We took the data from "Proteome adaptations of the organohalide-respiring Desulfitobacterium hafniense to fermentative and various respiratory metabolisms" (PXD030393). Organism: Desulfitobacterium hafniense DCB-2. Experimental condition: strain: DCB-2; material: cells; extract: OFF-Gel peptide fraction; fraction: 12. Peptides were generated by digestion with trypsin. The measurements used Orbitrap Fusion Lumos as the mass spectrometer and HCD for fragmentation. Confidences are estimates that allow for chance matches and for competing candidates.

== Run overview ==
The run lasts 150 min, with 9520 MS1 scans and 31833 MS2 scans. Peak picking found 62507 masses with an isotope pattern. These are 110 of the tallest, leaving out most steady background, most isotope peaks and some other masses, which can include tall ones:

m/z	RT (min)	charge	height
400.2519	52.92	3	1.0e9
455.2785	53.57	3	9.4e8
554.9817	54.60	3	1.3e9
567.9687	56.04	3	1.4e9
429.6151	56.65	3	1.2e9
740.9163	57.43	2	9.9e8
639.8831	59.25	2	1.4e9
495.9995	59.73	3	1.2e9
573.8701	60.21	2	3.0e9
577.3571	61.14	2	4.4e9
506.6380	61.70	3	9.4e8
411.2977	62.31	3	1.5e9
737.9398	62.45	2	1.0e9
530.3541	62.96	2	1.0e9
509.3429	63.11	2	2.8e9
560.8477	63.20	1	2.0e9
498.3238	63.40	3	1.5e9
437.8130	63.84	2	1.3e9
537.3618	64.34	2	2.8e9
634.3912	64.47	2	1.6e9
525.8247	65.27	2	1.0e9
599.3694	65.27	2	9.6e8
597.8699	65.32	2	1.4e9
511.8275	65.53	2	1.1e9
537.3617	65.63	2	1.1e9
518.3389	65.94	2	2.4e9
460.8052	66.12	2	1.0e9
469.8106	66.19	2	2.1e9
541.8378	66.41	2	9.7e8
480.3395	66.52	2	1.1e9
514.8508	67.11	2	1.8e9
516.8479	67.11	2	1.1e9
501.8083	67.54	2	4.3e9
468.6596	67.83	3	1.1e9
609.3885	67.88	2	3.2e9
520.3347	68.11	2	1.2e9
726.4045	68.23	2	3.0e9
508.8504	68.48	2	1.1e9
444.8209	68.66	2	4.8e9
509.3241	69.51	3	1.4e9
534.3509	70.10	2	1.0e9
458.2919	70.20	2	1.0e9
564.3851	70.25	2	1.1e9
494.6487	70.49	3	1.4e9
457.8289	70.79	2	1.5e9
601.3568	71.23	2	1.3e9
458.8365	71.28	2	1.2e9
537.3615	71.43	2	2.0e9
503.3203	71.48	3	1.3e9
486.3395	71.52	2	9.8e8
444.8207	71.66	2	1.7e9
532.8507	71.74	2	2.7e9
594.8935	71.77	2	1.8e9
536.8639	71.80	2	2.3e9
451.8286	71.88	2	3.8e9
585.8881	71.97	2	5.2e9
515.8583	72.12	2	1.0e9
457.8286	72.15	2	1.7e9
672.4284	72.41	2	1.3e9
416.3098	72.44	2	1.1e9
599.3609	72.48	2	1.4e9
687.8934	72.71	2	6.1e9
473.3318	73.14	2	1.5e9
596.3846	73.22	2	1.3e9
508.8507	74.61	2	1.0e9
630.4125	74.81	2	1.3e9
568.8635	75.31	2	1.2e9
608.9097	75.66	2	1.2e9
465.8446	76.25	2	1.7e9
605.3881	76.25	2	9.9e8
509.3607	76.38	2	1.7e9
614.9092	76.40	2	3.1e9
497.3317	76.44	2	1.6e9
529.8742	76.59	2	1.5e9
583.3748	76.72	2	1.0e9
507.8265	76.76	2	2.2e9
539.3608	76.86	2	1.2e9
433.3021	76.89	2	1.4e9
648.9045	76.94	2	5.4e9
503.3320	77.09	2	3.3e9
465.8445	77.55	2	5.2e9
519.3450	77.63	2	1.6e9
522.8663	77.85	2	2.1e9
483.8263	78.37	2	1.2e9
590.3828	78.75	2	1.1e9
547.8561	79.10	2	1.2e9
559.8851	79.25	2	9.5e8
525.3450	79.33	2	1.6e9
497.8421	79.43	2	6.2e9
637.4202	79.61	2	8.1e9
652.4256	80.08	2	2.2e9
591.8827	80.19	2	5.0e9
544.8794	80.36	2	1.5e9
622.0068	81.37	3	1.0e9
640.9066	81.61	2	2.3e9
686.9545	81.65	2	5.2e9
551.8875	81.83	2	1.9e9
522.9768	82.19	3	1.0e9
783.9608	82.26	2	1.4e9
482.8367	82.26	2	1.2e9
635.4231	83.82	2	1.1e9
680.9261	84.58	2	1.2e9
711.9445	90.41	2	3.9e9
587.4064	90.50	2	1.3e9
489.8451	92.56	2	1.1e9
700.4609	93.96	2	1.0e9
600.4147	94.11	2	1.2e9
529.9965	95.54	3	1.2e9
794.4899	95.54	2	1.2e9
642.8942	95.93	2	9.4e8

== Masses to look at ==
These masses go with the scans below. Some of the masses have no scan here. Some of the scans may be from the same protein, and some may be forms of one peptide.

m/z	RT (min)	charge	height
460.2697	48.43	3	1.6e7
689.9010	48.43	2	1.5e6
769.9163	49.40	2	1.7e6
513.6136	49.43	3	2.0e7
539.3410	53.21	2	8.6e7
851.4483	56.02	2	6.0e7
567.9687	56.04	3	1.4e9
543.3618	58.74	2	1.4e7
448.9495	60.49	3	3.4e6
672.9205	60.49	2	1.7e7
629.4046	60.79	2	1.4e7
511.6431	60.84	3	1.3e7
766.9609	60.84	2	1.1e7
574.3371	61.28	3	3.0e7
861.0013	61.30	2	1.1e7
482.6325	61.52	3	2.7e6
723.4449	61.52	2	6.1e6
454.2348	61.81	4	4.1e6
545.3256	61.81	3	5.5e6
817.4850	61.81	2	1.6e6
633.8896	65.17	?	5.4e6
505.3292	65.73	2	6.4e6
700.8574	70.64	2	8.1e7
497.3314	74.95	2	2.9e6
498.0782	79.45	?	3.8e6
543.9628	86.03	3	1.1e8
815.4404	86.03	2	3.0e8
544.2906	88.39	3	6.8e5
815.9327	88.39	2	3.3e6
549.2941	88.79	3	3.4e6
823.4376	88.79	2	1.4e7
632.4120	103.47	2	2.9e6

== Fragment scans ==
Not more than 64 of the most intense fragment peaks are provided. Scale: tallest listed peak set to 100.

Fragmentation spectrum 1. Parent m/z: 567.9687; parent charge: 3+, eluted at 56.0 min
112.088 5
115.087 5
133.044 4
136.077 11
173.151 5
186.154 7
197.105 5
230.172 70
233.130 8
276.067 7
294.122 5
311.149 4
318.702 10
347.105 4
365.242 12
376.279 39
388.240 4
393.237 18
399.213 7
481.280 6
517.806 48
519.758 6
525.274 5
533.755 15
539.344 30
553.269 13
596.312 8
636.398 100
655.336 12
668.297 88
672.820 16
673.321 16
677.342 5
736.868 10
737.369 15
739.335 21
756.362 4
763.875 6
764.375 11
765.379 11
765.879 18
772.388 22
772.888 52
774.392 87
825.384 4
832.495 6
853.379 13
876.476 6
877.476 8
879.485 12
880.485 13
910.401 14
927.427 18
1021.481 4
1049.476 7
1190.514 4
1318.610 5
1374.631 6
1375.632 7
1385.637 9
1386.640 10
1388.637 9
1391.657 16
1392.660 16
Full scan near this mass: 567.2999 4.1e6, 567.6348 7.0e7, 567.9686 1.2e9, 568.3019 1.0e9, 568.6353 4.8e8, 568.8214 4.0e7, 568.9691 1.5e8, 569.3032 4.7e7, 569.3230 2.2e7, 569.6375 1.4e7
Plausible peptides: {"[TMT6plex]-YC[Carbamidomethyl]DANGRPYK[TMT6plex]": "99%"}
Protein: Peptidoglycan-binding LysM (Dhaf_2242, B8FSR2)
Assigned peaks: 112.088 = Imm-R-NH3, 133.044 = Imm-C(cam), 136.077 = Imm-Y, 230.172 = intact tag, 276.067 = C[Carbamidomethyl]D internal, 318.702 = y3++, 347.105 = C[Carbamidomethyl]DA internal, 365.242 = a1, 376.279 = y1, 388.240 = y4-NH3++, 393.237 = b1, 399.213 = ANGR internal, 517.806 = y7++, 525.274 = a2, 533.755 = b7++, 539.344 = y2, 553.269 = b2, 636.398 = y3, 655.336 = y9++, 668.297 = b3, 739.335 = b4, 825.384 = a5, 832.495 = y5-NH3, 853.379 = b5, 910.401 = b6, 1049.476 = b7-NH3

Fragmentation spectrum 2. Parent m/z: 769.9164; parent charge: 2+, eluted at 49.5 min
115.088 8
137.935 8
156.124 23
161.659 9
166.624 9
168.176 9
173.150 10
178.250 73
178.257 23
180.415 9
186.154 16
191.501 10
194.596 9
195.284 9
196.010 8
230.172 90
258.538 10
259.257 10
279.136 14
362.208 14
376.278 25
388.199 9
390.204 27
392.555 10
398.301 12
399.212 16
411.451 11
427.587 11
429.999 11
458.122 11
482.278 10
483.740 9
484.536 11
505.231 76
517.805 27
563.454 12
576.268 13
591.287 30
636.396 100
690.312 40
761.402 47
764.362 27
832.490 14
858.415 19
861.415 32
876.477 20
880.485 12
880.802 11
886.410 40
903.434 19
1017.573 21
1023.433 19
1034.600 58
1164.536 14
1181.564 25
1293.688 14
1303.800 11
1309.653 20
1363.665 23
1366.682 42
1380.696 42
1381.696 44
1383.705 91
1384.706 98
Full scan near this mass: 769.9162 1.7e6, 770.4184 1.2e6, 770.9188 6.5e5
Against scan 1, the neutral mass is about 163.07 Da lighter. Shared peaks include that scan's y1, y3 and y7++. Shifted by that mass: that scan's b2 to 390.204 (b1 here), b3 to 505.231 (b2 here), b4 to 576.268 (b3 here), b5 to 690.312 (b4 here).
Plausible peptides: {"[TMT6plex]-C[Carbamidomethyl]DANGRPYK[TMT6plex]": "98%"}
Protein: Peptidoglycan-binding LysM (Dhaf_2242, B8FSR2)
Assigned peaks: 230.172 = intact tag, 362.208 = a1, 376.278 = y1, 390.204 = b1, 399.212 = ANGR internal, 505.231 = b2, 517.805 = y7++, 576.268 = b3, 636.396 = y3, 690.312 = b4, 761.402 = precursor-NH3++, 832.490 = y5-NH3, 886.410 = b6-NH3, 903.434 = b6, 1017.573 = y7-NH3, 1034.600 = y7

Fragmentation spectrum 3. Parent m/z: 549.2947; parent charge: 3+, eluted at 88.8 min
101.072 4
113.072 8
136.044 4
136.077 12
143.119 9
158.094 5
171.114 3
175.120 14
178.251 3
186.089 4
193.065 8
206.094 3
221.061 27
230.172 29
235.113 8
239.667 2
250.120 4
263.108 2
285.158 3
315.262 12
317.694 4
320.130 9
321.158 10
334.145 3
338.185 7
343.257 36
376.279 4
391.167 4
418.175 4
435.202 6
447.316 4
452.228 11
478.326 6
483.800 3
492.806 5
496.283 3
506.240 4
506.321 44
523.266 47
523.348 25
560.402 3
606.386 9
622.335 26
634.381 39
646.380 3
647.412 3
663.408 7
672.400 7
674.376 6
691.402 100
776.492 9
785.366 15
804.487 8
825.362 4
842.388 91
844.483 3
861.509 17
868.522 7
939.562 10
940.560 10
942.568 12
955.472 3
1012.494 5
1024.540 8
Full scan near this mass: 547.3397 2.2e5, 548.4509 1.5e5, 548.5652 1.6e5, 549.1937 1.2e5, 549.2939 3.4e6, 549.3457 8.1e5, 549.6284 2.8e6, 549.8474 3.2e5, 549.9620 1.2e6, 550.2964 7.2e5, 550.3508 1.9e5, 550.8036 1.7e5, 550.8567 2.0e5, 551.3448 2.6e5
Plausible peptides: {"[TMT6plex]-LYQGIGM[Dioxidation]VANYR": "90%"}
Protein: Peptidoglycan-binding LysM (Dhaf_2242, B8FSR2)
Assigned peaks: 101.072 = Imm-Q, 136.077 = Imm-Y, 143.119 = GI-CO internal, 158.094 = y1-NH3, 171.114 = GI internal, 175.120 = y1, 186.089 = QG internal, 193.065 = GM[Dioxidation]-CO internal, 221.061 = GM[Dioxidation] internal, 230.172 = intact tag, 235.113 = M[Dioxidation]V-CO internal, 263.108 = M[Dioxidation]V internal, 285.158 = VAN internal, 315.262 = a1, 320.130 = GM[Dioxidation]V internal, 321.158 = y2-NH3, 334.145 = IGM[Dioxidation] internal, 338.185 = y2, 343.257 = b1, 391.167 = GIGM[Dioxidation] internal, 435.202 = y3-NH3, 452.228 = y3, 478.326 = a2, 506.240 = y4-NH3, 506.321 = b2, 523.266 = y4, 606.386 = a3, 622.335 = y5, 634.381 = b3, 663.408 = a4, 674.376 = b4-NH3, 691.402 = b4, 776.492 = a5, 785.366 = y6, 804.487 = b5, 825.362 = y7-NH3, 842.388 = y7, 844.483 = b6-NH3, 861.509 = b6, 955.472 = y8, 1012.494 = y9, 1024.540 = b7

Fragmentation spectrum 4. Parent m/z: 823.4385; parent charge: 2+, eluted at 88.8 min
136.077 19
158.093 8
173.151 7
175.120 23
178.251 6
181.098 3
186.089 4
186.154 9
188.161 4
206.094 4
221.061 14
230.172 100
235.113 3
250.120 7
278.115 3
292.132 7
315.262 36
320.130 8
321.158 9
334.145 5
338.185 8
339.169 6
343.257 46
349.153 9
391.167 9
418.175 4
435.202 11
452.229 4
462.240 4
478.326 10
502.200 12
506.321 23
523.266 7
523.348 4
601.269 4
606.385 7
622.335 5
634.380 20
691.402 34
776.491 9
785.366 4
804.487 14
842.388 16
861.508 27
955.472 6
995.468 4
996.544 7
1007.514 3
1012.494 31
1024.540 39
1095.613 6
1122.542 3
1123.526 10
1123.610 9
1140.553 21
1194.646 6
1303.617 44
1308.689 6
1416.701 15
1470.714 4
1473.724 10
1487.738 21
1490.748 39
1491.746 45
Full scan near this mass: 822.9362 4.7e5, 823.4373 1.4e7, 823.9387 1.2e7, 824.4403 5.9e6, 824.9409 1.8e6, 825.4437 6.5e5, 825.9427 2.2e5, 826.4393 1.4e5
Same neutral mass as scan 3, at another charge and at about the same time. Shared peaks include scan 3's y2, y3, y4, y5, y6, y7, y8 and y9.
Plausible peptides: {"[TMT6plex]-LYQGIGM[Dioxidation]VANYR": "90%"}
Protein: Peptidoglycan-binding LysM (Dhaf_2242, B8FSR2)
Assigned peaks: 136.077 = Imm-Y, 158.093 = y1-NH3, 175.120 = y1, 186.089 = QG internal, 221.061 = GM[Dioxidation] internal, 230.172 = intact tag, 250.120 = NY-CO internal, 278.115 = NY internal, 292.132 = YQ internal, 315.262 = a1, 320.130 = GM[Dioxidation]V internal, 321.158 = y2-NH3, 334.145 = IGM[Dioxidation] internal, 338.185 = y2, 343.257 = b1, 349.153 = YQG internal, 391.167 = GIGM[Dioxidation] internal, 435.202 = y3-NH3, 452.229 = y3, 462.240 = YQGI internal, 478.326 = a2, 506.321 = b2, 523.266 = y4, 606.385 = a3, 622.335 = y5, 634.380 = b3, 691.402 = b4, 776.491 = a5, 785.366 = y6, 804.487 = b5, 842.388 = y7, 861.508 = b6, 955.472 = y8, 995.468 = y9-NH3, 996.544 = a7, 1007.514 = b7-NH3, 1012.494 = y9, 1024.540 = b7, 1095.613 = a8, 1123.526 = y10-NH3, 1123.610 = b8, 1140.553 = y10, 1194.646 = b9, 1303.617 = y11, 1308.689 = b10

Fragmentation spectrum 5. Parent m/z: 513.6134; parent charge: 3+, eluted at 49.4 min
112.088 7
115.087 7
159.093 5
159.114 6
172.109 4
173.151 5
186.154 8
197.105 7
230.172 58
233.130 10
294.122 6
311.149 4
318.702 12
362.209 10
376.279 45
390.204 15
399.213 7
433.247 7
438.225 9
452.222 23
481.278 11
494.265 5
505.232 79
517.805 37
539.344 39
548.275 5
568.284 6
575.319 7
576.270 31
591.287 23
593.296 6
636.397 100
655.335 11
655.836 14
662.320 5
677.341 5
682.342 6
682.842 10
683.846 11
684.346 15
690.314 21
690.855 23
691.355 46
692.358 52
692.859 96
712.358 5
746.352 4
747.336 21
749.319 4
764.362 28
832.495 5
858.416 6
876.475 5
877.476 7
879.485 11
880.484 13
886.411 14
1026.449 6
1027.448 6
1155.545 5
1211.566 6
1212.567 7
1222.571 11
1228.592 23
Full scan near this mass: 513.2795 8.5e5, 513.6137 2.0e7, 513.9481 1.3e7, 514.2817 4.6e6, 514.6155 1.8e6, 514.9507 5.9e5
The same neutral mass as scan 2, in a different charge state and at about the same time. Recurring here: that scan's b1, b2, b3, b4, y1, y3 and y7++.
Plausible peptides: {"[TMT6plex]-C[Carbamidomethyl]DANGRPYK[TMT6plex]": "99%"}
Protein: Peptidoglycan-binding LysM (Dhaf_2242, B8FSR2)
Assigned peaks: 112.088 = Imm-R-NH3, 230.172 = intact tag, 318.702 = y3++, 362.209 = a1, 376.279 = y1, 390.204 = b1, 399.213 = ANGR internal, 452.222 = b6++, 505.232 = b2, 517.805 = y7++, 539.344 = y2, 548.275 = a3, 575.319 = y8++, 576.270 = b3, 636.397 = y3, 662.320 = a4, 690.314 = b4, 747.336 = b5, 832.495 = y5-NH3, 886.411 = b6-NH3

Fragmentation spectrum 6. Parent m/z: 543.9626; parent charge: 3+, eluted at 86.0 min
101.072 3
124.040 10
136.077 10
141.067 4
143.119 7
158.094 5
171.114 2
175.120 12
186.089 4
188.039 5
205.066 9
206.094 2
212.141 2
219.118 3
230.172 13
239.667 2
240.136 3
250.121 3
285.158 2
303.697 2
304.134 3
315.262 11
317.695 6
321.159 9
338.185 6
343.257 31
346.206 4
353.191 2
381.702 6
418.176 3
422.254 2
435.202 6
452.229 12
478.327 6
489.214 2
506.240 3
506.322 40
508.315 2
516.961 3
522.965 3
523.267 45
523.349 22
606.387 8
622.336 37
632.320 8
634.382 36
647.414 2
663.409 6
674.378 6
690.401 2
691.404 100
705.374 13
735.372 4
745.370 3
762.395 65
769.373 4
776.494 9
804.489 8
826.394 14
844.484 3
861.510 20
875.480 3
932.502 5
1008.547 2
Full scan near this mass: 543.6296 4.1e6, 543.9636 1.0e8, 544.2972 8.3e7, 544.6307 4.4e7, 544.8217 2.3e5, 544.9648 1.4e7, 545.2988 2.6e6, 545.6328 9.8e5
Compared with scan 3, this peptide measures about 16.00 Da lighter. The peaks in common include that scan's b4, b5, b6, y1, y2, y3, y4 and y5. Shifted by that mass: scan 3's b7 to 1008.547, y6 to 769.373, y7 to 826.394.
Plausible peptides: {"[TMT6plex]-LYQGIGM[Oxidation]VANYR": "99%"}
Protein: Peptidoglycan-binding LysM (Dhaf_2242, B8FSR2)
Assigned peaks: 101.072 = Imm-Q, 136.077 = Imm-Y, 143.119 = GI-CO internal, 158.094 = y1-NH3, 171.114 = GI internal, 175.120 = y1, 186.089 = QG internal, 205.066 = GM[Oxidation] internal, 230.172 = intact tag, 285.158 = VAN internal, 304.134 = GM[Oxidation]V internal, 315.262 = a1, 321.159 = y2-NH3, 338.185 = y2, 343.257 = b1, 435.202 = y3-NH3, 452.229 = y3, 478.327 = a2, 506.240 = y4-NH3, 506.322 = b2, 523.267 = y4, 606.387 = a3, 622.336 = y5, 634.382 = b3, 663.409 = a4, 674.378 = b4-NH3, 691.404 = b4, 705.374 = y6-CH4SO, 762.395 = y7-CH4SO, 769.373 = y6, 776.494 = a5, 804.489 = b5, 826.394 = y7, 844.484 = b6-NH3, 861.510 = b6, 875.480 = y8-CH4SO, 932.502 = y9-CH4SO, 1008.547 = b7

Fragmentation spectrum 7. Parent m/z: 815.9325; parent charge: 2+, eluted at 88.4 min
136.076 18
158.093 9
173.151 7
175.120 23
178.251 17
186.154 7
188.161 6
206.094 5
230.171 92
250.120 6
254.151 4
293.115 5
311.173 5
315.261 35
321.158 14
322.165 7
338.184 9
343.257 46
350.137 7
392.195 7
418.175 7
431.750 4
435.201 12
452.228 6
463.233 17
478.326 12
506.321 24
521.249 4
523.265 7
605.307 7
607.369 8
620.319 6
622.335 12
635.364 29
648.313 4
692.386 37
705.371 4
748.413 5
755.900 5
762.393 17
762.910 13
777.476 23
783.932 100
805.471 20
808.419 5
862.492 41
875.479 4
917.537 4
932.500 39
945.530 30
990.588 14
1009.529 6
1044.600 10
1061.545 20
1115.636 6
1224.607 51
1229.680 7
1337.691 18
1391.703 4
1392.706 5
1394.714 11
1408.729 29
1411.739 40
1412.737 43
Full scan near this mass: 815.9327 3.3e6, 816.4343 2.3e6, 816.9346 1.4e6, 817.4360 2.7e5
Against scan 6, the neutral mass is about 0.98 Da heavier. The peaks in common include scan 6's b1, b2, y1, y2, y3, y4 and y5. Moved by the same mass: scan 6's b3 to 635.364, b4 to 692.386, b5 to 805.471, b6 to 862.492, b7 to 1009.529.
Plausible peptides: {"[TMT6plex]-LYQ[Deamidated]GIGM[Oxidation]VANYR": "99%"}
Protein: Peptidoglycan-binding LysM (Dhaf_2242, B8FSR2)
Assigned peaks: 136.076 = Imm-Y, 158.093 = y1-NH3, 175.120 = y1, 230.171 = intact tag, 315.261 = a1, 321.158 = y2-NH3, 338.184 = y2, 343.257 = b1, 350.137 = YQ[Deamidated]G internal, 435.201 = y3-NH3, 452.228 = y3, 478.326 = a2, 506.321 = b2, 523.265 = y4, 605.307 = y5-NH3, 607.369 = a3, 622.335 = y5, 635.364 = b3, 692.386 = b4, 705.371 = y6-CH4SO, 762.393 = y7-CH4SO, 777.476 = a5, 783.932 = precursor-CH4SO++, 805.471 = b5, 862.492 = b6, 875.479 = y8-CH4SO, 932.500 = y9-CH4SO, 945.530 = b7-CH4SO, 1009.529 = b7, 1044.600 = b8-CH4SO, 1061.545 = y10-CH4SO, 1115.636 = b9-CH4SO, 1224.607 = y11-CH4SO, 1229.680 = b10-CH4SO

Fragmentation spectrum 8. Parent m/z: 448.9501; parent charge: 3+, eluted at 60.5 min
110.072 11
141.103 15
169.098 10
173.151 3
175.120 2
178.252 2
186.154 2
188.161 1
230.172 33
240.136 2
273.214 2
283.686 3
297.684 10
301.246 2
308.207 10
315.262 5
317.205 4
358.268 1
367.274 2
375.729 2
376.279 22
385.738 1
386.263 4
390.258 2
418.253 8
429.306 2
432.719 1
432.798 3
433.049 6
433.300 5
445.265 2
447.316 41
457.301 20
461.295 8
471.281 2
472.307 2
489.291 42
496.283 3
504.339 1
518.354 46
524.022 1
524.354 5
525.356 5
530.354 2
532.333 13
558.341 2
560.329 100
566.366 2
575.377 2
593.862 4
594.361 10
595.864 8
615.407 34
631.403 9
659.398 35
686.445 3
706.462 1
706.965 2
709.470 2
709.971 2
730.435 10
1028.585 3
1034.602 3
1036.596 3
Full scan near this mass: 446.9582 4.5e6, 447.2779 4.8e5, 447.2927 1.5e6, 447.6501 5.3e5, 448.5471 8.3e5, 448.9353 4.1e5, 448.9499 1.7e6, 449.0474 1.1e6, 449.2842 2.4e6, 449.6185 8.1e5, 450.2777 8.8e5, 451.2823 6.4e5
Plausible peptides: {"[TMT6plex]-STAAVAPAAK[TMT6plex]": "99%"}
Protein: Peptidoglycan-binding LysM (Dhaf_2242, B8FSR2)
Assigned peaks: 141.103 = AP-CO internal, 169.098 = AP internal, 230.172 = intact tag, 240.136 = APA internal, 308.207 = y4++, 317.205 = b1, 358.268 = y1-H2O, 376.279 = y1, 390.258 = a2, 418.253 = b2, 429.306 = y2-H2O, 447.316 = y2, 461.295 = a3, 471.281 = b3-H2O, 489.291 = b3, 518.354 = y3, 532.333 = a4, 560.329 = b4, 615.407 = y4, 631.403 = a5, 659.398 = b5, 686.445 = y5, 730.435 = b6

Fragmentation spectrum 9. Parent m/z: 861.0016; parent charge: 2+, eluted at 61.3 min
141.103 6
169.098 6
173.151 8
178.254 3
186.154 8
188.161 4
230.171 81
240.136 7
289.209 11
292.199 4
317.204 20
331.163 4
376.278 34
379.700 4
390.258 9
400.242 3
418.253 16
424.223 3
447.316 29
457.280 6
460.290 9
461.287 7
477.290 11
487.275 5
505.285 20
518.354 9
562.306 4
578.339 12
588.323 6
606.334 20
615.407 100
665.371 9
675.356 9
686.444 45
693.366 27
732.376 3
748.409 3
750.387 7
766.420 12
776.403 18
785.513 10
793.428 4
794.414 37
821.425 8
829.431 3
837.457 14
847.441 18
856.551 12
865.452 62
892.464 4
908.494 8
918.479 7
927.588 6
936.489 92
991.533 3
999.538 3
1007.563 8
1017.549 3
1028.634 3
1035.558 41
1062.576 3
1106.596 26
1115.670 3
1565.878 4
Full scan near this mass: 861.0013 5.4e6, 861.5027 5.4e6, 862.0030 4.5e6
Compared with scan 8, this peptide measures about 376.16 Da heavier. Recurring here: that scan's b1, b2, y1, y2, y3, y4 and y5. Moved by the same mass: that scan's b3 to 865.452 (b7 here), b4 to 936.489 (b8 here), b5 to 1035.558 (b9 here), b6 to 1106.596 (b10 here).
Plausible peptides: {"[TMT6plex]-STSTSTAAVAPAAK[TMT6plex]": "99%"}
Protein: Peptidoglycan-binding LysM (Dhaf_2242, B8FSR2)
Assigned peaks: 141.103 = AP-CO internal, 169.098 = AP internal, 230.171 = intact tag, 240.136 = APA internal, 289.209 = a1, 317.204 = b1, 331.163 = STAA internal, 376.278 = y1, 390.258 = a2, 400.242 = b2-H2O, 418.253 = b2, 447.316 = y2, 477.290 = a3, 487.275 = b3-H2O, 505.285 = b3, 518.354 = y3, 578.339 = a4, 588.323 = b4-H2O, 606.334 = b4, 615.407 = y4, 665.371 = a5, 675.356 = b5-H2O, 686.444 = y5, 693.366 = b5, 766.420 = a6, 776.403 = b6-H2O, 785.513 = y6, 794.414 = b6, 837.457 = a7, 847.441 = b7-H2O, 856.551 = y7, 865.452 = b7, 908.494 = a8, 918.479 = b8-H2O, 927.588 = y8, 936.489 = b8, 1007.563 = a9, 1017.549 = b9-H2O, 1028.634 = y9, 1035.558 = b9, 1106.596 = b10, 1115.670 = y10

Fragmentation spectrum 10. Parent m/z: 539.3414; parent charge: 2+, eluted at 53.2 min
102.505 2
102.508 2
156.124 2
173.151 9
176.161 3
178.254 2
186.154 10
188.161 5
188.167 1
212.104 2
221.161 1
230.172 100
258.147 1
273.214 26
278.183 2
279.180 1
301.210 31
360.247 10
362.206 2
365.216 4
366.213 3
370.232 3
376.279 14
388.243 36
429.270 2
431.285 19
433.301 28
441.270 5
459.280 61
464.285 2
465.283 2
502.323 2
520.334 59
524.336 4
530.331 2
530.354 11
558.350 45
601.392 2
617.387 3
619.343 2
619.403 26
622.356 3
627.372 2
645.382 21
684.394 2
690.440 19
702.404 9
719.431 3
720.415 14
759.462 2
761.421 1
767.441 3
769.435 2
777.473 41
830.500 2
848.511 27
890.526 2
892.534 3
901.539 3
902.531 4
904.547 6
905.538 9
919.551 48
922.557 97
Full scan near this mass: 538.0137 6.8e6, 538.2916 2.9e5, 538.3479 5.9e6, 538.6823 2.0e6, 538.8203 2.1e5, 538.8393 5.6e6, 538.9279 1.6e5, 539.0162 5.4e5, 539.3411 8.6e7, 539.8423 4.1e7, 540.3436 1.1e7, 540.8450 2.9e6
Plausible peptides: {"[TMT6plex]-ASAVSGK[TMT6plex]": "99%"}
Protein: Peptidoglycan-binding LysM (Dhaf_2242, B8FSR2)
Assigned peaks: 230.172 = intact tag, 258.147 = SAV internal, 273.214 = a1, 301.210 = b1, 360.247 = a2, 370.232 = b2-H2O, 376.279 = y1, 388.243 = b2, 431.285 = a3, 433.301 = y2, 441.270 = b3-H2O, 459.280 = b3, 502.323 = y3-H2O, 520.334 = y3, 530.331 = precursor-H2O++, 530.354 = a4, 558.350 = b4, 601.392 = y4-H2O, 617.387 = a5, 619.403 = y4, 627.372 = b5-H2O, 645.382 = b5, 684.394 = b6-H2O, 690.440 = y5, 702.404 = b6, 759.462 = y6-H2O, 777.473 = y6

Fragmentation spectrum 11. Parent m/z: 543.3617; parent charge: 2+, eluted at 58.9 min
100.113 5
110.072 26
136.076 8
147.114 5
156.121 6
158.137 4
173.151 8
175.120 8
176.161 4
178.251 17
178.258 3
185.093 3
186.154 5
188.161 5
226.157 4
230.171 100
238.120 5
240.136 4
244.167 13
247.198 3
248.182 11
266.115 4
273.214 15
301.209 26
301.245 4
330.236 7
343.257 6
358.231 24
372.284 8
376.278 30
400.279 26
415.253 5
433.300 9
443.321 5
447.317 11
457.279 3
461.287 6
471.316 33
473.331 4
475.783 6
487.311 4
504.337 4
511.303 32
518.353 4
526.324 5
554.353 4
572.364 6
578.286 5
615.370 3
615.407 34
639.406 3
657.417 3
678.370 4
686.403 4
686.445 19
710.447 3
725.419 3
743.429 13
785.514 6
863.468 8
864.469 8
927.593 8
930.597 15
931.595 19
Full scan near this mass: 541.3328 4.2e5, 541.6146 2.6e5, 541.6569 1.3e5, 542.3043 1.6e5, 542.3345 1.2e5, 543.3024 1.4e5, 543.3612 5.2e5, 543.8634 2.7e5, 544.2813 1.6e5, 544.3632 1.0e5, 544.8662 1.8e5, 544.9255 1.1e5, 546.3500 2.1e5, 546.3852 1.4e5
Against scan 8, this peptide measures about 259.12 Da lighter. Shared peaks include that scan's y1, y2, y3, y4 and y5. Shifted by that mass: scan 8's b4 to 301.209 (b1 here), b5 to 400.279 (b2 here), b6 to 471.316 (b3 here).
Plausible peptides: {"[TMT6plex]-AVAPAAK[TMT6plex]": "99%"}
Protein: Peptidoglycan-binding LysM (Dhaf_2242, B8FSR2)
Assigned peaks: 230.171 = intact tag, 240.136 = APA internal, 273.214 = a1, 301.209 = b1, 372.284 = a2, 376.278 = y1, 400.279 = b2, 443.321 = a3, 447.317 = y2, 471.316 = b3, 518.353 = y3, 615.407 = y4, 639.406 = b5, 686.445 = y5, 710.447 = b6, 785.514 = y6

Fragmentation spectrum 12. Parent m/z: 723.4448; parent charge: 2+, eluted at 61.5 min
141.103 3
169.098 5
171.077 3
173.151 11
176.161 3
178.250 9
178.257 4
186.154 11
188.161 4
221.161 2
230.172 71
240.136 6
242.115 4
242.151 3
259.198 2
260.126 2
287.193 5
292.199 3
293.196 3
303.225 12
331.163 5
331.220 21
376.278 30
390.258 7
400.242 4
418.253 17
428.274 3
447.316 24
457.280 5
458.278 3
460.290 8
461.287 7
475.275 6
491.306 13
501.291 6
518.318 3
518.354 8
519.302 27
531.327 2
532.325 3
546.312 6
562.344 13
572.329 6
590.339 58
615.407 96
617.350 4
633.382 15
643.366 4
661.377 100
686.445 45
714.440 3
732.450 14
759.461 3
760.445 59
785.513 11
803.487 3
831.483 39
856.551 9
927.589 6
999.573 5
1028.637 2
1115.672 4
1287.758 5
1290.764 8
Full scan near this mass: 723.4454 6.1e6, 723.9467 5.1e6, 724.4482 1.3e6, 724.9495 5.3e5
Against scan 8, this peptide measures about 101.05 Da heavier. Shared peaks include that scan's y1, y2, y3, y4 and y5. Moved by the same mass: that scan's b1 to 418.253 (b2 here), b2 to 519.302 (b3 here), b3 to 590.339 (b4 here), b4 to 661.377 (b5 here), b5 to 760.445 (b6 here).
Plausible peptides: {"[TMT6plex]-TSTAAVAPAAK[TMT6plex]": "99%"}
Protein: Peptidoglycan-binding LysM (Dhaf_2242, B8FSR2)
Assigned peaks: 141.103 = AP-CO internal, 169.098 = AP internal, 230.172 = intact tag, 240.136 = APA internal, 242.115 = STA-H2O internal, 242.151 = AAV internal, 260.126 = STA internal, 303.225 = a1, 331.163 = STAA internal, 331.220 = b1, 376.278 = y1, 390.258 = a2, 400.242 = b2-H2O, 418.253 = b2, 447.316 = y2, 491.306 = a3, 501.291 = b3-H2O, 518.354 = y3, 519.302 = b3, 562.344 = a4, 572.329 = b4-H2O, 590.339 = b4, 615.407 = y4, 633.382 = a5, 643.366 = b5-H2O, 661.377 = b5, 686.445 = y5, 714.440 = precursor-H2O++, 732.450 = a6, 760.445 = b6, 785.513 = y6, 803.487 = a7, 831.483 = b7, 856.551 = y7, 927.589 = y8, 999.573 = b9, 1028.637 = y9, 1115.672 = y10

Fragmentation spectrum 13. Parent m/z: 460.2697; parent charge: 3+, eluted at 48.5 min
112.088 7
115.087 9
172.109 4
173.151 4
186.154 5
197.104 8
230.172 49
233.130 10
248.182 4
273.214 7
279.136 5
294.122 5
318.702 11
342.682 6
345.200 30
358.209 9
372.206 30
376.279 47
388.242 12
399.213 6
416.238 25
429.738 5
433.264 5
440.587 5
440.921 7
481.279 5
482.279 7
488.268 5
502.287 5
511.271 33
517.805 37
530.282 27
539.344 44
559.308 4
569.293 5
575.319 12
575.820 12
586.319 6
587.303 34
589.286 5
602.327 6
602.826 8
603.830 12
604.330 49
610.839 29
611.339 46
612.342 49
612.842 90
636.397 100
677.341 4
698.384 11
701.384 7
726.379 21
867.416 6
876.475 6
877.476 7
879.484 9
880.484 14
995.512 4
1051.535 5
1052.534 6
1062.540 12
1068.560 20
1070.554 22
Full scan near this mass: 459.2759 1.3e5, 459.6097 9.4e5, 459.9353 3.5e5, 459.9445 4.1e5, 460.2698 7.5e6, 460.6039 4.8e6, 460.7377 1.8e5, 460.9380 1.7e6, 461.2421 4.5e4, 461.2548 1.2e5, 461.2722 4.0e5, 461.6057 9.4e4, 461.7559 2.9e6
Against scan 2, the neutral mass is about 160.03 Da lighter. Shared peaks include scan 2's y1, y3 and y7++. Shifted by that mass: scan 2's b2 to 345.200 (b1 here), b3 to 416.238 (b2 here), b4 to 530.282 (b3 here).
Plausible peptides: {"[TMT6plex]-DANGRPYK[TMT6plex]": "99%"}
Protein: Peptidoglycan-binding LysM (Dhaf_2242, B8FSR2)
Assigned peaks: 112.088 = Imm-R-NH3, 230.172 = intact tag, 318.702 = y3++, 345.200 = b1, 372.206 = b5++, 376.279 = y1, 388.242 = a2, 399.213 = ANGR internal, 416.238 = b2, 502.287 = a3, 517.805 = y7++, 530.282 = b3, 539.344 = y2, 559.308 = a4, 569.293 = b4-H2O, 587.303 = b4, 636.397 = y3, 726.379 = b5-NH3

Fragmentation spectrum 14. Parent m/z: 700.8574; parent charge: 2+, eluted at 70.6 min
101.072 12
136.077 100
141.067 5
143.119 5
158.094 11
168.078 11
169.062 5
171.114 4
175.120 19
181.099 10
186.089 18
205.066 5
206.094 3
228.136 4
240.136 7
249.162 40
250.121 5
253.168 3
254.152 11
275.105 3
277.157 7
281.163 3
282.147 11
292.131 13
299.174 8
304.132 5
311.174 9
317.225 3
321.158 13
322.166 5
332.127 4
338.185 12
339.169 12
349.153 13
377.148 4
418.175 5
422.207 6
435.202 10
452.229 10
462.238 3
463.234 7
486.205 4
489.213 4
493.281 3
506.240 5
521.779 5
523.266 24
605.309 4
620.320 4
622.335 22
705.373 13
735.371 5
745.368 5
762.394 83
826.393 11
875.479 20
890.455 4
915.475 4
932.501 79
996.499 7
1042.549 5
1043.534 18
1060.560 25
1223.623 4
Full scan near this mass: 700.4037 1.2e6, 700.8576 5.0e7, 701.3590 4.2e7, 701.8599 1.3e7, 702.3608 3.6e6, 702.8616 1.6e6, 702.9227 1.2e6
Against scan 6, this peptide measures about 229.17 Da lighter. Recurring here: scan 6's y1, y2, y3, y4, y5 and y7. Moved by the same mass: scan 6's b2 to 277.157, b4 to 462.238.
Plausible peptides: {"LYQGIGM[Oxidation]VANYR": "99%"}
Protein: Peptidoglycan-binding LysM (Dhaf_2242, B8FSR2)
Assigned peaks: 101.072 = Imm-Q, 136.077 = Imm-Y, 158.094 = y1-NH3, 175.120 = y1, 228.136 = GIG internal, 249.162 = a2, 277.157 = b2, 299.174 = QGI internal, 304.132 = GM[Oxidation]V internal, 321.158 = y2-NH3, 338.185 = y2, 349.153 = YQG internal, 435.202 = y3-NH3, 452.229 = y3, 462.238 = b4, 506.240 = y4-NH3, 523.266 = y4, 605.309 = y5-NH3, 622.335 = y5, 705.373 = y6-CH4SO, 762.394 = y7-CH4SO, 826.393 = y7, 875.479 = y8-CH4SO, 932.501 = y9-CH4SO, 996.499 = y9, 1060.560 = y10-CH4SO, 1223.623 = y11-CH4SO

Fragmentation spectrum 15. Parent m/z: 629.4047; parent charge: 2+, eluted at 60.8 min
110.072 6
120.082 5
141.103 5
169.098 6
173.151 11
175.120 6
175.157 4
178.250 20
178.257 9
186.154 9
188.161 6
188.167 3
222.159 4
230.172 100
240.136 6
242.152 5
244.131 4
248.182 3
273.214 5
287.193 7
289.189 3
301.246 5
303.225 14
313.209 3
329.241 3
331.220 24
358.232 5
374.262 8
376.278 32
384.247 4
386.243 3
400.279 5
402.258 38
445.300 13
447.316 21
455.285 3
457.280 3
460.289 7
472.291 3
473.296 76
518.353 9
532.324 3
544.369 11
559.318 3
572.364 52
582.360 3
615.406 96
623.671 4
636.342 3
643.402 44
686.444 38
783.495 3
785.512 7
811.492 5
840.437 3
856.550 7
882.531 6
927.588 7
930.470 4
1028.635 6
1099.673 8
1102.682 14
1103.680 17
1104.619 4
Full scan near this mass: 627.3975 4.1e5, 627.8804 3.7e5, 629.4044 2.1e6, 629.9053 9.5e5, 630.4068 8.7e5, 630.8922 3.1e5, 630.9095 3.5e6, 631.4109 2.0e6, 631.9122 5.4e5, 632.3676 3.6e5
Relative to scan 8, this peptide measures about 87.03 Da lighter. Recurring here: that scan's y1, y2, y3, y4 and y5. Moved by the same mass: that scan's b2 to 331.220 (b1 here), b3 to 402.258 (b2 here), b4 to 473.296 (b3 here), b5 to 572.364 (b4 here), b6 to 643.402 (b5 here).
Plausible peptides: {"[TMT6plex]-TAAVAPAAK[TMT6plex]": "99%"}
Protein: Peptidoglycan-binding LysM (Dhaf_2242, B8FSR2)
Assigned peaks: 141.103 = AP-CO internal, 169.098 = AP internal, 230.172 = intact tag, 240.136 = APA internal, 242.152 = AAV internal, 303.225 = a1, 331.220 = b1, 374.262 = a2, 376.278 = y1, 384.247 = b2-H2O, 402.258 = b2, 445.300 = a3, 447.316 = y2, 455.285 = b3-H2O, 473.296 = b3, 518.353 = y3, 544.369 = a4, 572.364 = b4, 615.406 = y4, 643.402 = b5, 686.444 = y5, 783.495 = a7, 785.512 = y6, 811.492 = b7, 856.550 = y7, 882.531 = b8, 927.588 = y8

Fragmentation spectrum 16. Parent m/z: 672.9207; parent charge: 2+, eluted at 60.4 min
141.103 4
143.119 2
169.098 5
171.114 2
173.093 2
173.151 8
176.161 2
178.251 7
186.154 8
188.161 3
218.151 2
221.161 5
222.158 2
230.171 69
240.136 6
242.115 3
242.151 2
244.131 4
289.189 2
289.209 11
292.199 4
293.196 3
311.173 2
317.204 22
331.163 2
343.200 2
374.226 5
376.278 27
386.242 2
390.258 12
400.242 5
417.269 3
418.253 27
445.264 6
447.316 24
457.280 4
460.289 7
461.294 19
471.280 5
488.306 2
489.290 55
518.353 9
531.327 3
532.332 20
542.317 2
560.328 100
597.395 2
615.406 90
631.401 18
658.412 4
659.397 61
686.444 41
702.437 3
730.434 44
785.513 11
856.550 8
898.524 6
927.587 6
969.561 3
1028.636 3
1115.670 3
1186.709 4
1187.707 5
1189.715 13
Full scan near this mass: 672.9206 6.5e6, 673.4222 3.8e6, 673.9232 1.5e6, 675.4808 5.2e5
The same neutral mass as scan 8, in a different charge state and at about the same time. Recurring here: that scan's b4, b5, b6, y1, y2, y3, y4 and y5.
Plausible peptides: {"[TMT6plex]-STAAVAPAAK[TMT6plex]": "99%"}
Protein: Peptidoglycan-binding LysM (Dhaf_2242, B8FSR2)
Assigned peaks: 141.103 = AP-CO internal, 143.119 = AV-CO internal, 169.098 = AP internal, 171.114 = AV internal, 173.093 = TA internal, 230.171 = intact tag, 240.136 = APA internal, 242.151 = AAV internal, 244.131 = TAA internal, 289.209 = a1, 311.173 = APAA internal, 317.204 = b1, 343.200 = TAAV internal, 376.278 = y1, 390.258 = a2, 400.242 = b2-H2O, 418.253 = b2, 447.316 = y2, 461.294 = a3, 471.280 = b3-H2O, 489.290 = b3, 518.353 = y3, 532.332 = a4, 542.317 = b4-H2O, 560.328 = b4, 597.395 = y4-H2O, 615.406 = y4, 631.401 = a5, 659.397 = b5, 686.444 = y5, 702.437 = a6, 730.434 = b6, 785.513 = y6, 856.550 = y7, 898.524 = b8, 927.587 = y8, 969.561 = b9, 1028.636 = y9

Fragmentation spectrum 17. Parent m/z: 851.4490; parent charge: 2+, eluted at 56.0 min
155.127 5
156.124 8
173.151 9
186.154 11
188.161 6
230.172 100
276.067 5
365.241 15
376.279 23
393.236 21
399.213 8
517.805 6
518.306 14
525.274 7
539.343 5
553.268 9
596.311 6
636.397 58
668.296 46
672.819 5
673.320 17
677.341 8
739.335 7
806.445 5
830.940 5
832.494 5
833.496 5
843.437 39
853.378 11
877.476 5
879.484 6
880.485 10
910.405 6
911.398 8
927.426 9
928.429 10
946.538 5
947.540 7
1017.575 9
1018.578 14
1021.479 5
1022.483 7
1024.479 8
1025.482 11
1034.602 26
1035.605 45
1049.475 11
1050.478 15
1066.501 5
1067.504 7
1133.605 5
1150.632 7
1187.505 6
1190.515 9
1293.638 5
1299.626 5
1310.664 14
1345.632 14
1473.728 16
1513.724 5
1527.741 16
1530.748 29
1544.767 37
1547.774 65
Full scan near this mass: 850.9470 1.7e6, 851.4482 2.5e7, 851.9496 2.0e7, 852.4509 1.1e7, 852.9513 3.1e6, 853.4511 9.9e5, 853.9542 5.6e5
Same neutral mass as scan 1, at another charge and at about the same time. Recurring here: scan 1's b3, b4, b5, b6, y1, y2, y3 and y7++.
Plausible peptides: {"[TMT6plex]-YC[Carbamidomethyl]DANGRPYK[TMT6plex]": "99%"}
Protein: Peptidoglycan-binding LysM (Dhaf_2242, B8FSR2)
Assigned peaks: 230.172 = intact tag, 365.241 = a1, 376.279 = y1, 393.236 = b1, 399.213 = ANGR internal, 517.805 = y7++, 525.274 = a2, 539.343 = y2, 553.268 = b2, 636.397 = y3, 668.296 = b3, 739.335 = b4, 832.494 = y5-NH3, 833.496 = y5-NH3 iso1, 853.378 = b5, 910.405 = b6, 946.538 = y6-NH3, 1017.575 = y7-NH3, 1034.602 = y7, 1049.475 = b7-NH3, 1066.501 = b7

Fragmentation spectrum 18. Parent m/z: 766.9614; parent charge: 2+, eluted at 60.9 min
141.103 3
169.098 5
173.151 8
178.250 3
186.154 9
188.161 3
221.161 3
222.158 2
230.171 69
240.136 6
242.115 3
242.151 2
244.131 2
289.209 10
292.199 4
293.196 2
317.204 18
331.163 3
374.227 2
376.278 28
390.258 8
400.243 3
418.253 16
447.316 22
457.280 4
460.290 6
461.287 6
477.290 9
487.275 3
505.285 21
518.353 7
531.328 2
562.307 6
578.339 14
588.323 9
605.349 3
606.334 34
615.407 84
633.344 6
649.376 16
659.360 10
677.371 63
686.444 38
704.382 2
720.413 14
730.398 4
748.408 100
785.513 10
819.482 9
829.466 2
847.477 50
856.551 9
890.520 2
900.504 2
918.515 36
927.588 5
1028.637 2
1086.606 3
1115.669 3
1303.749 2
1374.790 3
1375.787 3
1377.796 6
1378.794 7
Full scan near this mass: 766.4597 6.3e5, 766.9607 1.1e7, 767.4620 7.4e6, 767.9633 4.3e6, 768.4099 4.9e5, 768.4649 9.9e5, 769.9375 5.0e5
Against scan 12, this peptide measures about 87.03 Da heavier. Recurring here: that scan's y3, y4, y5, y6, y7, y8, y9 and y10. Moved by the same mass: that scan's b1 to 418.253 (b2 here), b2 to 505.285 (b3 here), b3 to 606.334 (b4 here), b4 to 677.371 (b5 here), b5 to 748.408 (b6 here).
Plausible peptides: {"[TMT6plex]-STSTAAVAPAAK[TMT6plex]": "99%"}
Protein: Peptidoglycan-binding LysM (Dhaf_2242, B8FSR2)
Assigned peaks: 141.103 = AP-CO internal, 169.098 = AP internal, 230.171 = intact tag, 240.136 = APA internal, 242.151 = AAV internal, 244.131 = TAA internal, 289.209 = a1, 317.204 = b1, 331.163 = STAA internal, 376.278 = y1, 390.258 = a2, 400.243 = b2-H2O, 418.253 = b2, 447.316 = y2, 477.290 = a3, 487.275 = b3-H2O, 505.285 = b3, 518.353 = y3, 578.339 = a4, 588.323 = b4-H2O, 606.334 = b4, 615.407 = y4, 649.376 = a5, 659.360 = b5-H2O, 677.371 = b5, 686.444 = y5, 720.413 = a6, 730.398 = b6-H2O, 748.408 = b6, 785.513 = y6, 819.482 = a7, 829.466 = b7-H2O, 847.477 = b7, 856.551 = y7, 890.520 = a8, 900.504 = b8-H2O, 918.515 = b8, 927.588 = y8, 1028.637 = y9, 1086.606 = b10, 1115.669 = y10

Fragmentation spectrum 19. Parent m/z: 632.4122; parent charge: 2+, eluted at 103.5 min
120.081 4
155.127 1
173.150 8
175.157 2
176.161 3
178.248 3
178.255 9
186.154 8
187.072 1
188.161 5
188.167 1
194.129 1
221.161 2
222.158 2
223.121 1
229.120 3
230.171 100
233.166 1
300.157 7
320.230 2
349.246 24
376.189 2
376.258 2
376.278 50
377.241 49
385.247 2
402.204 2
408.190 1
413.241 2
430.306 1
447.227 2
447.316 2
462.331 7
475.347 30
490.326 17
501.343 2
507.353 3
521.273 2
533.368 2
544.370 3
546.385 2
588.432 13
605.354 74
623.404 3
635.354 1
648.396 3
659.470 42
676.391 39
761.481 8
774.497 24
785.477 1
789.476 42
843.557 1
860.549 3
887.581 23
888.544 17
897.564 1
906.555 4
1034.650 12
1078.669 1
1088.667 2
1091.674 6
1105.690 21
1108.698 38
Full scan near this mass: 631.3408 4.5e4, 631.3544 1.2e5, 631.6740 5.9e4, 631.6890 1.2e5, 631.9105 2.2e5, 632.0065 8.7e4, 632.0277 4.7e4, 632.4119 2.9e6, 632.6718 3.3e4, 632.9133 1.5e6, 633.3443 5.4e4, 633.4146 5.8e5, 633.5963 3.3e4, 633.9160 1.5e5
Plausible peptides: {"[TMT6plex]-FIDALVK[TMT6plex]": "99%"}
Protein: Peptidoglycan-binding LysM (Dhaf_2242, B8FSR2)
Assigned peaks: 120.081 = Imm-F, 187.072 = DA internal, 229.120 = ID internal, 230.171 = intact tag, 300.157 = IDA internal, 349.246 = a1, 376.278 = y1, 377.241 = b1, 413.241 = IDAL internal, 462.331 = a2, 475.347 = y2, 490.326 = b2, 588.432 = y3, 605.354 = b3, 623.404 = precursor-H2O++, 648.396 = a4, 659.470 = y4, 676.391 = b4, 761.481 = a5, 774.497 = y5, 789.476 = b5, 860.549 = a6, 887.581 = y6, 888.544 = b6

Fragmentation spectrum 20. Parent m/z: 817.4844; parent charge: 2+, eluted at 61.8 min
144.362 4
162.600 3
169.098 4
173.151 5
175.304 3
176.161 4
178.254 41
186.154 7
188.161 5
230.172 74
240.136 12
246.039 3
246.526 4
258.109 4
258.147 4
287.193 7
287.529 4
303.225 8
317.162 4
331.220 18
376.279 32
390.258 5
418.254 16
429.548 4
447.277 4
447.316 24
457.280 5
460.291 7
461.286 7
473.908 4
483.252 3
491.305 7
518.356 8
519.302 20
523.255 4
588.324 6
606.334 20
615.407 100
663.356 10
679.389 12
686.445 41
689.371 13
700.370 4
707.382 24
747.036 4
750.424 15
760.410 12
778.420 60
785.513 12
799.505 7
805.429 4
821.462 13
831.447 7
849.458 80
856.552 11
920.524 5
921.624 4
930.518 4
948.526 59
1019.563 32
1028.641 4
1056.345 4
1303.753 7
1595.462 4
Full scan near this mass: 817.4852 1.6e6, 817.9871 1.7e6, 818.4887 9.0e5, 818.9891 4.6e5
Relative to scan 9, this peptide measures about 87.03 Da lighter. Shared peaks include that scan's y1, y2, y3, y4, y5, y6, y7 and y9. Moved by the same mass: scan 9's b2 to 331.220 (b1 here), b3 to 418.254 (b2 here), b4 to 519.302 (b3 here), b5 to 606.334 (b4 here), b6 to 707.382 (b5 here).
Plausible peptides: {"[TMT6plex]-TSTSTAAVAPAAK[TMT6plex]": "99%"}
Protein: Peptidoglycan-binding LysM (Dhaf_2242, B8FSR2)
Assigned peaks: 169.098 = AP internal, 230.172 = intact tag, 240.136 = APA internal, 303.225 = a1, 331.220 = b1, 376.279 = y1, 390.258 = a2, 418.254 = b2, 447.316 = y2, 491.305 = a3, 518.356 = y3, 519.302 = b3, 588.324 = b4-H2O, 606.334 = b4, 615.407 = y4, 679.389 = a5, 686.445 = y5, 689.371 = b5-H2O, 707.382 = b5, 750.424 = a6, 760.410 = b6-H2O, 778.420 = b6, 785.513 = y6, 821.462 = a7, 831.447 = b7-H2O, 849.458 = b7, 856.552 = y7, 930.518 = b8-H2O, 948.526 = b8, 1019.563 = b9, 1028.641 = y9, 1303.753 = y12

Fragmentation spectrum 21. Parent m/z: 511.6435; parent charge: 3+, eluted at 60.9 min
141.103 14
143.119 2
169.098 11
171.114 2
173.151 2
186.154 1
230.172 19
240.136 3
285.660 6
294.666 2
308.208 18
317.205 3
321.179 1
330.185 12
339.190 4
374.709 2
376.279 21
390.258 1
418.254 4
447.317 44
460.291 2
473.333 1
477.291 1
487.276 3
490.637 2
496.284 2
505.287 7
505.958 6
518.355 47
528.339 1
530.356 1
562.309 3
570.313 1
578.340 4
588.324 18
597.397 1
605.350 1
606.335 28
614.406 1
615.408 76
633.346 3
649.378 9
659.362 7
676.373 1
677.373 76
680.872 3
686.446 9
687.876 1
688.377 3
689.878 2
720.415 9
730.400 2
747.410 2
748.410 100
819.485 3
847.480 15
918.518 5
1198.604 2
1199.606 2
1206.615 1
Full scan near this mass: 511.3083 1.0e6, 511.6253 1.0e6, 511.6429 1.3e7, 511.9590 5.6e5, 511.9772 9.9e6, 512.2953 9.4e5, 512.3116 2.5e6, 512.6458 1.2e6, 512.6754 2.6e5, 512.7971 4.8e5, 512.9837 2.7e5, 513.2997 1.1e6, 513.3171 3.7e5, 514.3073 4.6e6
The same neutral mass as scan 18, in a different charge state and at about the same time. Shared peaks include that scan's b6, b7, b8, y1, y2, y3, y4 and y5.
Plausible peptides: {"[TMT6plex]-STSTAAVAPAAK[TMT6plex]": "99%"}
Protein: Peptidoglycan-binding LysM (Dhaf_2242, B8FSR2)
Assigned peaks: 141.103 = AP-CO internal, 143.119 = AV-CO internal, 169.098 = AP internal, 171.114 = AV internal, 230.172 = intact tag, 240.136 = APA internal, 308.208 = y4++, 317.205 = b1, 376.279 = y1, 390.258 = a2, 418.254 = b2, 447.317 = y2, 477.291 = a3, 487.276 = b3-H2O, 505.287 = b3, 518.355 = y3, 578.340 = a4, 588.324 = b4-H2O, 597.397 = y4-H2O, 606.335 = b4, 615.408 = y4, 649.378 = a5, 659.362 = b5-H2O, 677.373 = b5, 686.446 = y5, 720.415 = a6, 730.400 = b6-H2O, 748.410 = b6, 819.485 = a7, 847.480 = b7, 918.518 = b8

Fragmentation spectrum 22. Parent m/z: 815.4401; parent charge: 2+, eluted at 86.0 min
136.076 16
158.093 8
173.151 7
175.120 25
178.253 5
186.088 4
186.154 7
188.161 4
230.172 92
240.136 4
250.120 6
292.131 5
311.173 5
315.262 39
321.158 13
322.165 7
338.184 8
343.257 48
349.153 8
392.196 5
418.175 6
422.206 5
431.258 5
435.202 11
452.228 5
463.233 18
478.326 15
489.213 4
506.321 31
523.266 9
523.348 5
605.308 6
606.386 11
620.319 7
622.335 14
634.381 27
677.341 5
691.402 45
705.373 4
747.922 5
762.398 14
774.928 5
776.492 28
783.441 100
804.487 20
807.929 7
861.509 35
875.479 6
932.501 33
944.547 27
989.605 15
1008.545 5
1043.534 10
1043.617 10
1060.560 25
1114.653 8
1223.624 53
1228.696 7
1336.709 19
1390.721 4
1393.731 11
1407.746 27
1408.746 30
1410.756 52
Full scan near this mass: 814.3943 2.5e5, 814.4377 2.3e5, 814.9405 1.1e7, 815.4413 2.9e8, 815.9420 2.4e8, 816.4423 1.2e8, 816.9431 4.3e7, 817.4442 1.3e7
Same neutral mass as scan 6, in a different charge state and at about the same time. The peaks in common include scan 6's b5, b6, b7, y1, y2, y3, y4 and y5.
Plausible peptides: {"[TMT6plex]-LYQGIGM[Oxidation]VANYR": "99%"}
Protein: Peptidoglycan-binding LysM (Dhaf_2242, B8FSR2)
Assigned peaks: 136.076 = Imm-Y, 158.093 = y1-NH3, 175.120 = y1, 230.172 = intact tag, 315.262 = a1, 321.158 = y2-NH3, 338.184 = y2, 343.257 = b1, 349.153 = YQG internal, 435.202 = y3-NH3, 452.228 = y3, 478.326 = a2, 506.321 = b2, 523.266 = y4, 605.308 = y5-NH3, 606.386 = a3, 622.335 = y5, 634.381 = b3, 691.402 = b4, 705.373 = y6-CH4SO, 762.398 = y7-CH4SO, 776.492 = a5, 783.441 = precursor-CH4SO++, 804.487 = b5, 861.509 = b6, 875.479 = y8-CH4SO, 932.501 = y9-CH4SO, 944.547 = b7-CH4SO, 1008.545 = b7, 1043.617 = b8-CH4SO, 1060.560 = y10-CH4SO, 1114.653 = b9-CH4SO, 1223.624 = y11-CH4SO, 1228.696 = b10-CH4SO

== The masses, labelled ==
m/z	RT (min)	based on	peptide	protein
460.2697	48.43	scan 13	[TMT6plex]-DANGRPYK[TMT6plex]	Peptidoglycan-binding LysM (B8FSR2)
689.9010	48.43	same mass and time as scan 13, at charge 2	[TMT6plex]-DANGRPYK[TMT6plex]	Peptidoglycan-binding LysM (B8FSR2)
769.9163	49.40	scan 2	[TMT6plex]-C[Carbamidomethyl]DANGRPYK[TMT6plex]	Peptidoglycan-binding LysM (B8FSR2)
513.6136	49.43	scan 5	[TMT6plex]-C[Carbamidomethyl]DANGRPYK[TMT6plex]	Peptidoglycan-binding LysM (B8FSR2)
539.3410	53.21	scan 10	[TMT6plex]-ASAVSGK[TMT6plex]	Peptidoglycan-binding LysM (B8FSR2)
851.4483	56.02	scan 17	[TMT6plex]-YC[Carbamidomethyl]DANGRPYK[TMT6plex]	Peptidoglycan-binding LysM (B8FSR2)
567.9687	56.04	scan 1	[TMT6plex]-YC[Carbamidomethyl]DANGRPYK[TMT6plex]	Peptidoglycan-binding LysM (B8FSR2)
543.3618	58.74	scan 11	[TMT6plex]-AVAPAAK[TMT6plex]	Peptidoglycan-binding LysM (B8FSR2)
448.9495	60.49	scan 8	[TMT6plex]-STAAVAPAAK[TMT6plex]	Peptidoglycan-binding LysM (B8FSR2)
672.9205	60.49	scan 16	[TMT6plex]-STAAVAPAAK[TMT6plex]	Peptidoglycan-binding LysM (B8FSR2)
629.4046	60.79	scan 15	[TMT6plex]-TAAVAPAAK[TMT6plex]	Peptidoglycan-binding LysM (B8FSR2)
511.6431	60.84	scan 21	[TMT6plex]-STSTAAVAPAAK[TMT6plex]	Peptidoglycan-binding LysM (B8FSR2)
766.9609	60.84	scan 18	[TMT6plex]-STSTAAVAPAAK[TMT6plex]	Peptidoglycan-binding LysM (B8FSR2)
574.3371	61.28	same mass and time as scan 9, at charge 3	[TMT6plex]-STSTSTAAVAPAAK[TMT6plex]	Peptidoglycan-binding LysM (B8FSR2)
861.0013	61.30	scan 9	[TMT6plex]-STSTSTAAVAPAAK[TMT6plex]	Peptidoglycan-binding LysM (B8FSR2)
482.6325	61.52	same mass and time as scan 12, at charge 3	[TMT6plex]-TSTAAVAPAAK[TMT6plex]	Peptidoglycan-binding LysM (B8FSR2)
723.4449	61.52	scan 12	[TMT6plex]-TSTAAVAPAAK[TMT6plex]	Peptidoglycan-binding LysM (B8FSR2)
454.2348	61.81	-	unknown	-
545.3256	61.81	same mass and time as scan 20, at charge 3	[TMT6plex]-TSTSTAAVAPAAK[TMT6plex]	Peptidoglycan-binding LysM (B8FSR2)
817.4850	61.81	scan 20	[TMT6plex]-TSTSTAAVAPAAK[TMT6plex]	Peptidoglycan-binding LysM (B8FSR2)
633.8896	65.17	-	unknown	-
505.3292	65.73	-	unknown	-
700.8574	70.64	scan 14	LYQGIGM[Oxidation]VANYR	Peptidoglycan-binding LysM (B8FSR2)
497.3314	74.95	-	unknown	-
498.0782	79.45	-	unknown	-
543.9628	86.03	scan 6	[TMT6plex]-LYQGIGM[Oxidation]VANYR	Peptidoglycan-binding LysM (B8FSR2)
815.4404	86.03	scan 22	[TMT6plex]-LYQGIGM[Oxidation]VANYR	Peptidoglycan-binding LysM (B8FSR2)
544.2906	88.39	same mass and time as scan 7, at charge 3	[TMT6plex]-LYQ[Deamidated]GIGM[Oxidation]VANYR	Peptidoglycan-binding LysM (B8FSR2)
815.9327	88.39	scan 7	[TMT6plex]-LYQ[Deamidated]GIGM[Oxidation]VANYR	Peptidoglycan-binding LysM (B8FSR2)
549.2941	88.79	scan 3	[TMT6plex]-LYQGIGM[Dioxidation]VANYR	Peptidoglycan-binding LysM (B8FSR2)
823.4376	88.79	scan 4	[TMT6plex]-LYQGIGM[Dioxidation]VANYR	Peptidoglycan-binding LysM (B8FSR2)
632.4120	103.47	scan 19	[TMT6plex]-FIDALVK[TMT6plex]	Peptidoglycan-binding LysM (B8FSR2)

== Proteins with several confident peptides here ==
- Scans 1, 2, 3, 4, 5, 6, 7, 8, 9, 10, 11, 12, 13, 14, 15, 16, 17, 18, 19, 20, 21 and 22: 13 peptides of Peptidoglycan-binding LysM (Dhaf_2242, B8FSR2). These scans cover residues 126-139, 141-152, 232-238, 266-275 and 319-325 of its 334 residues.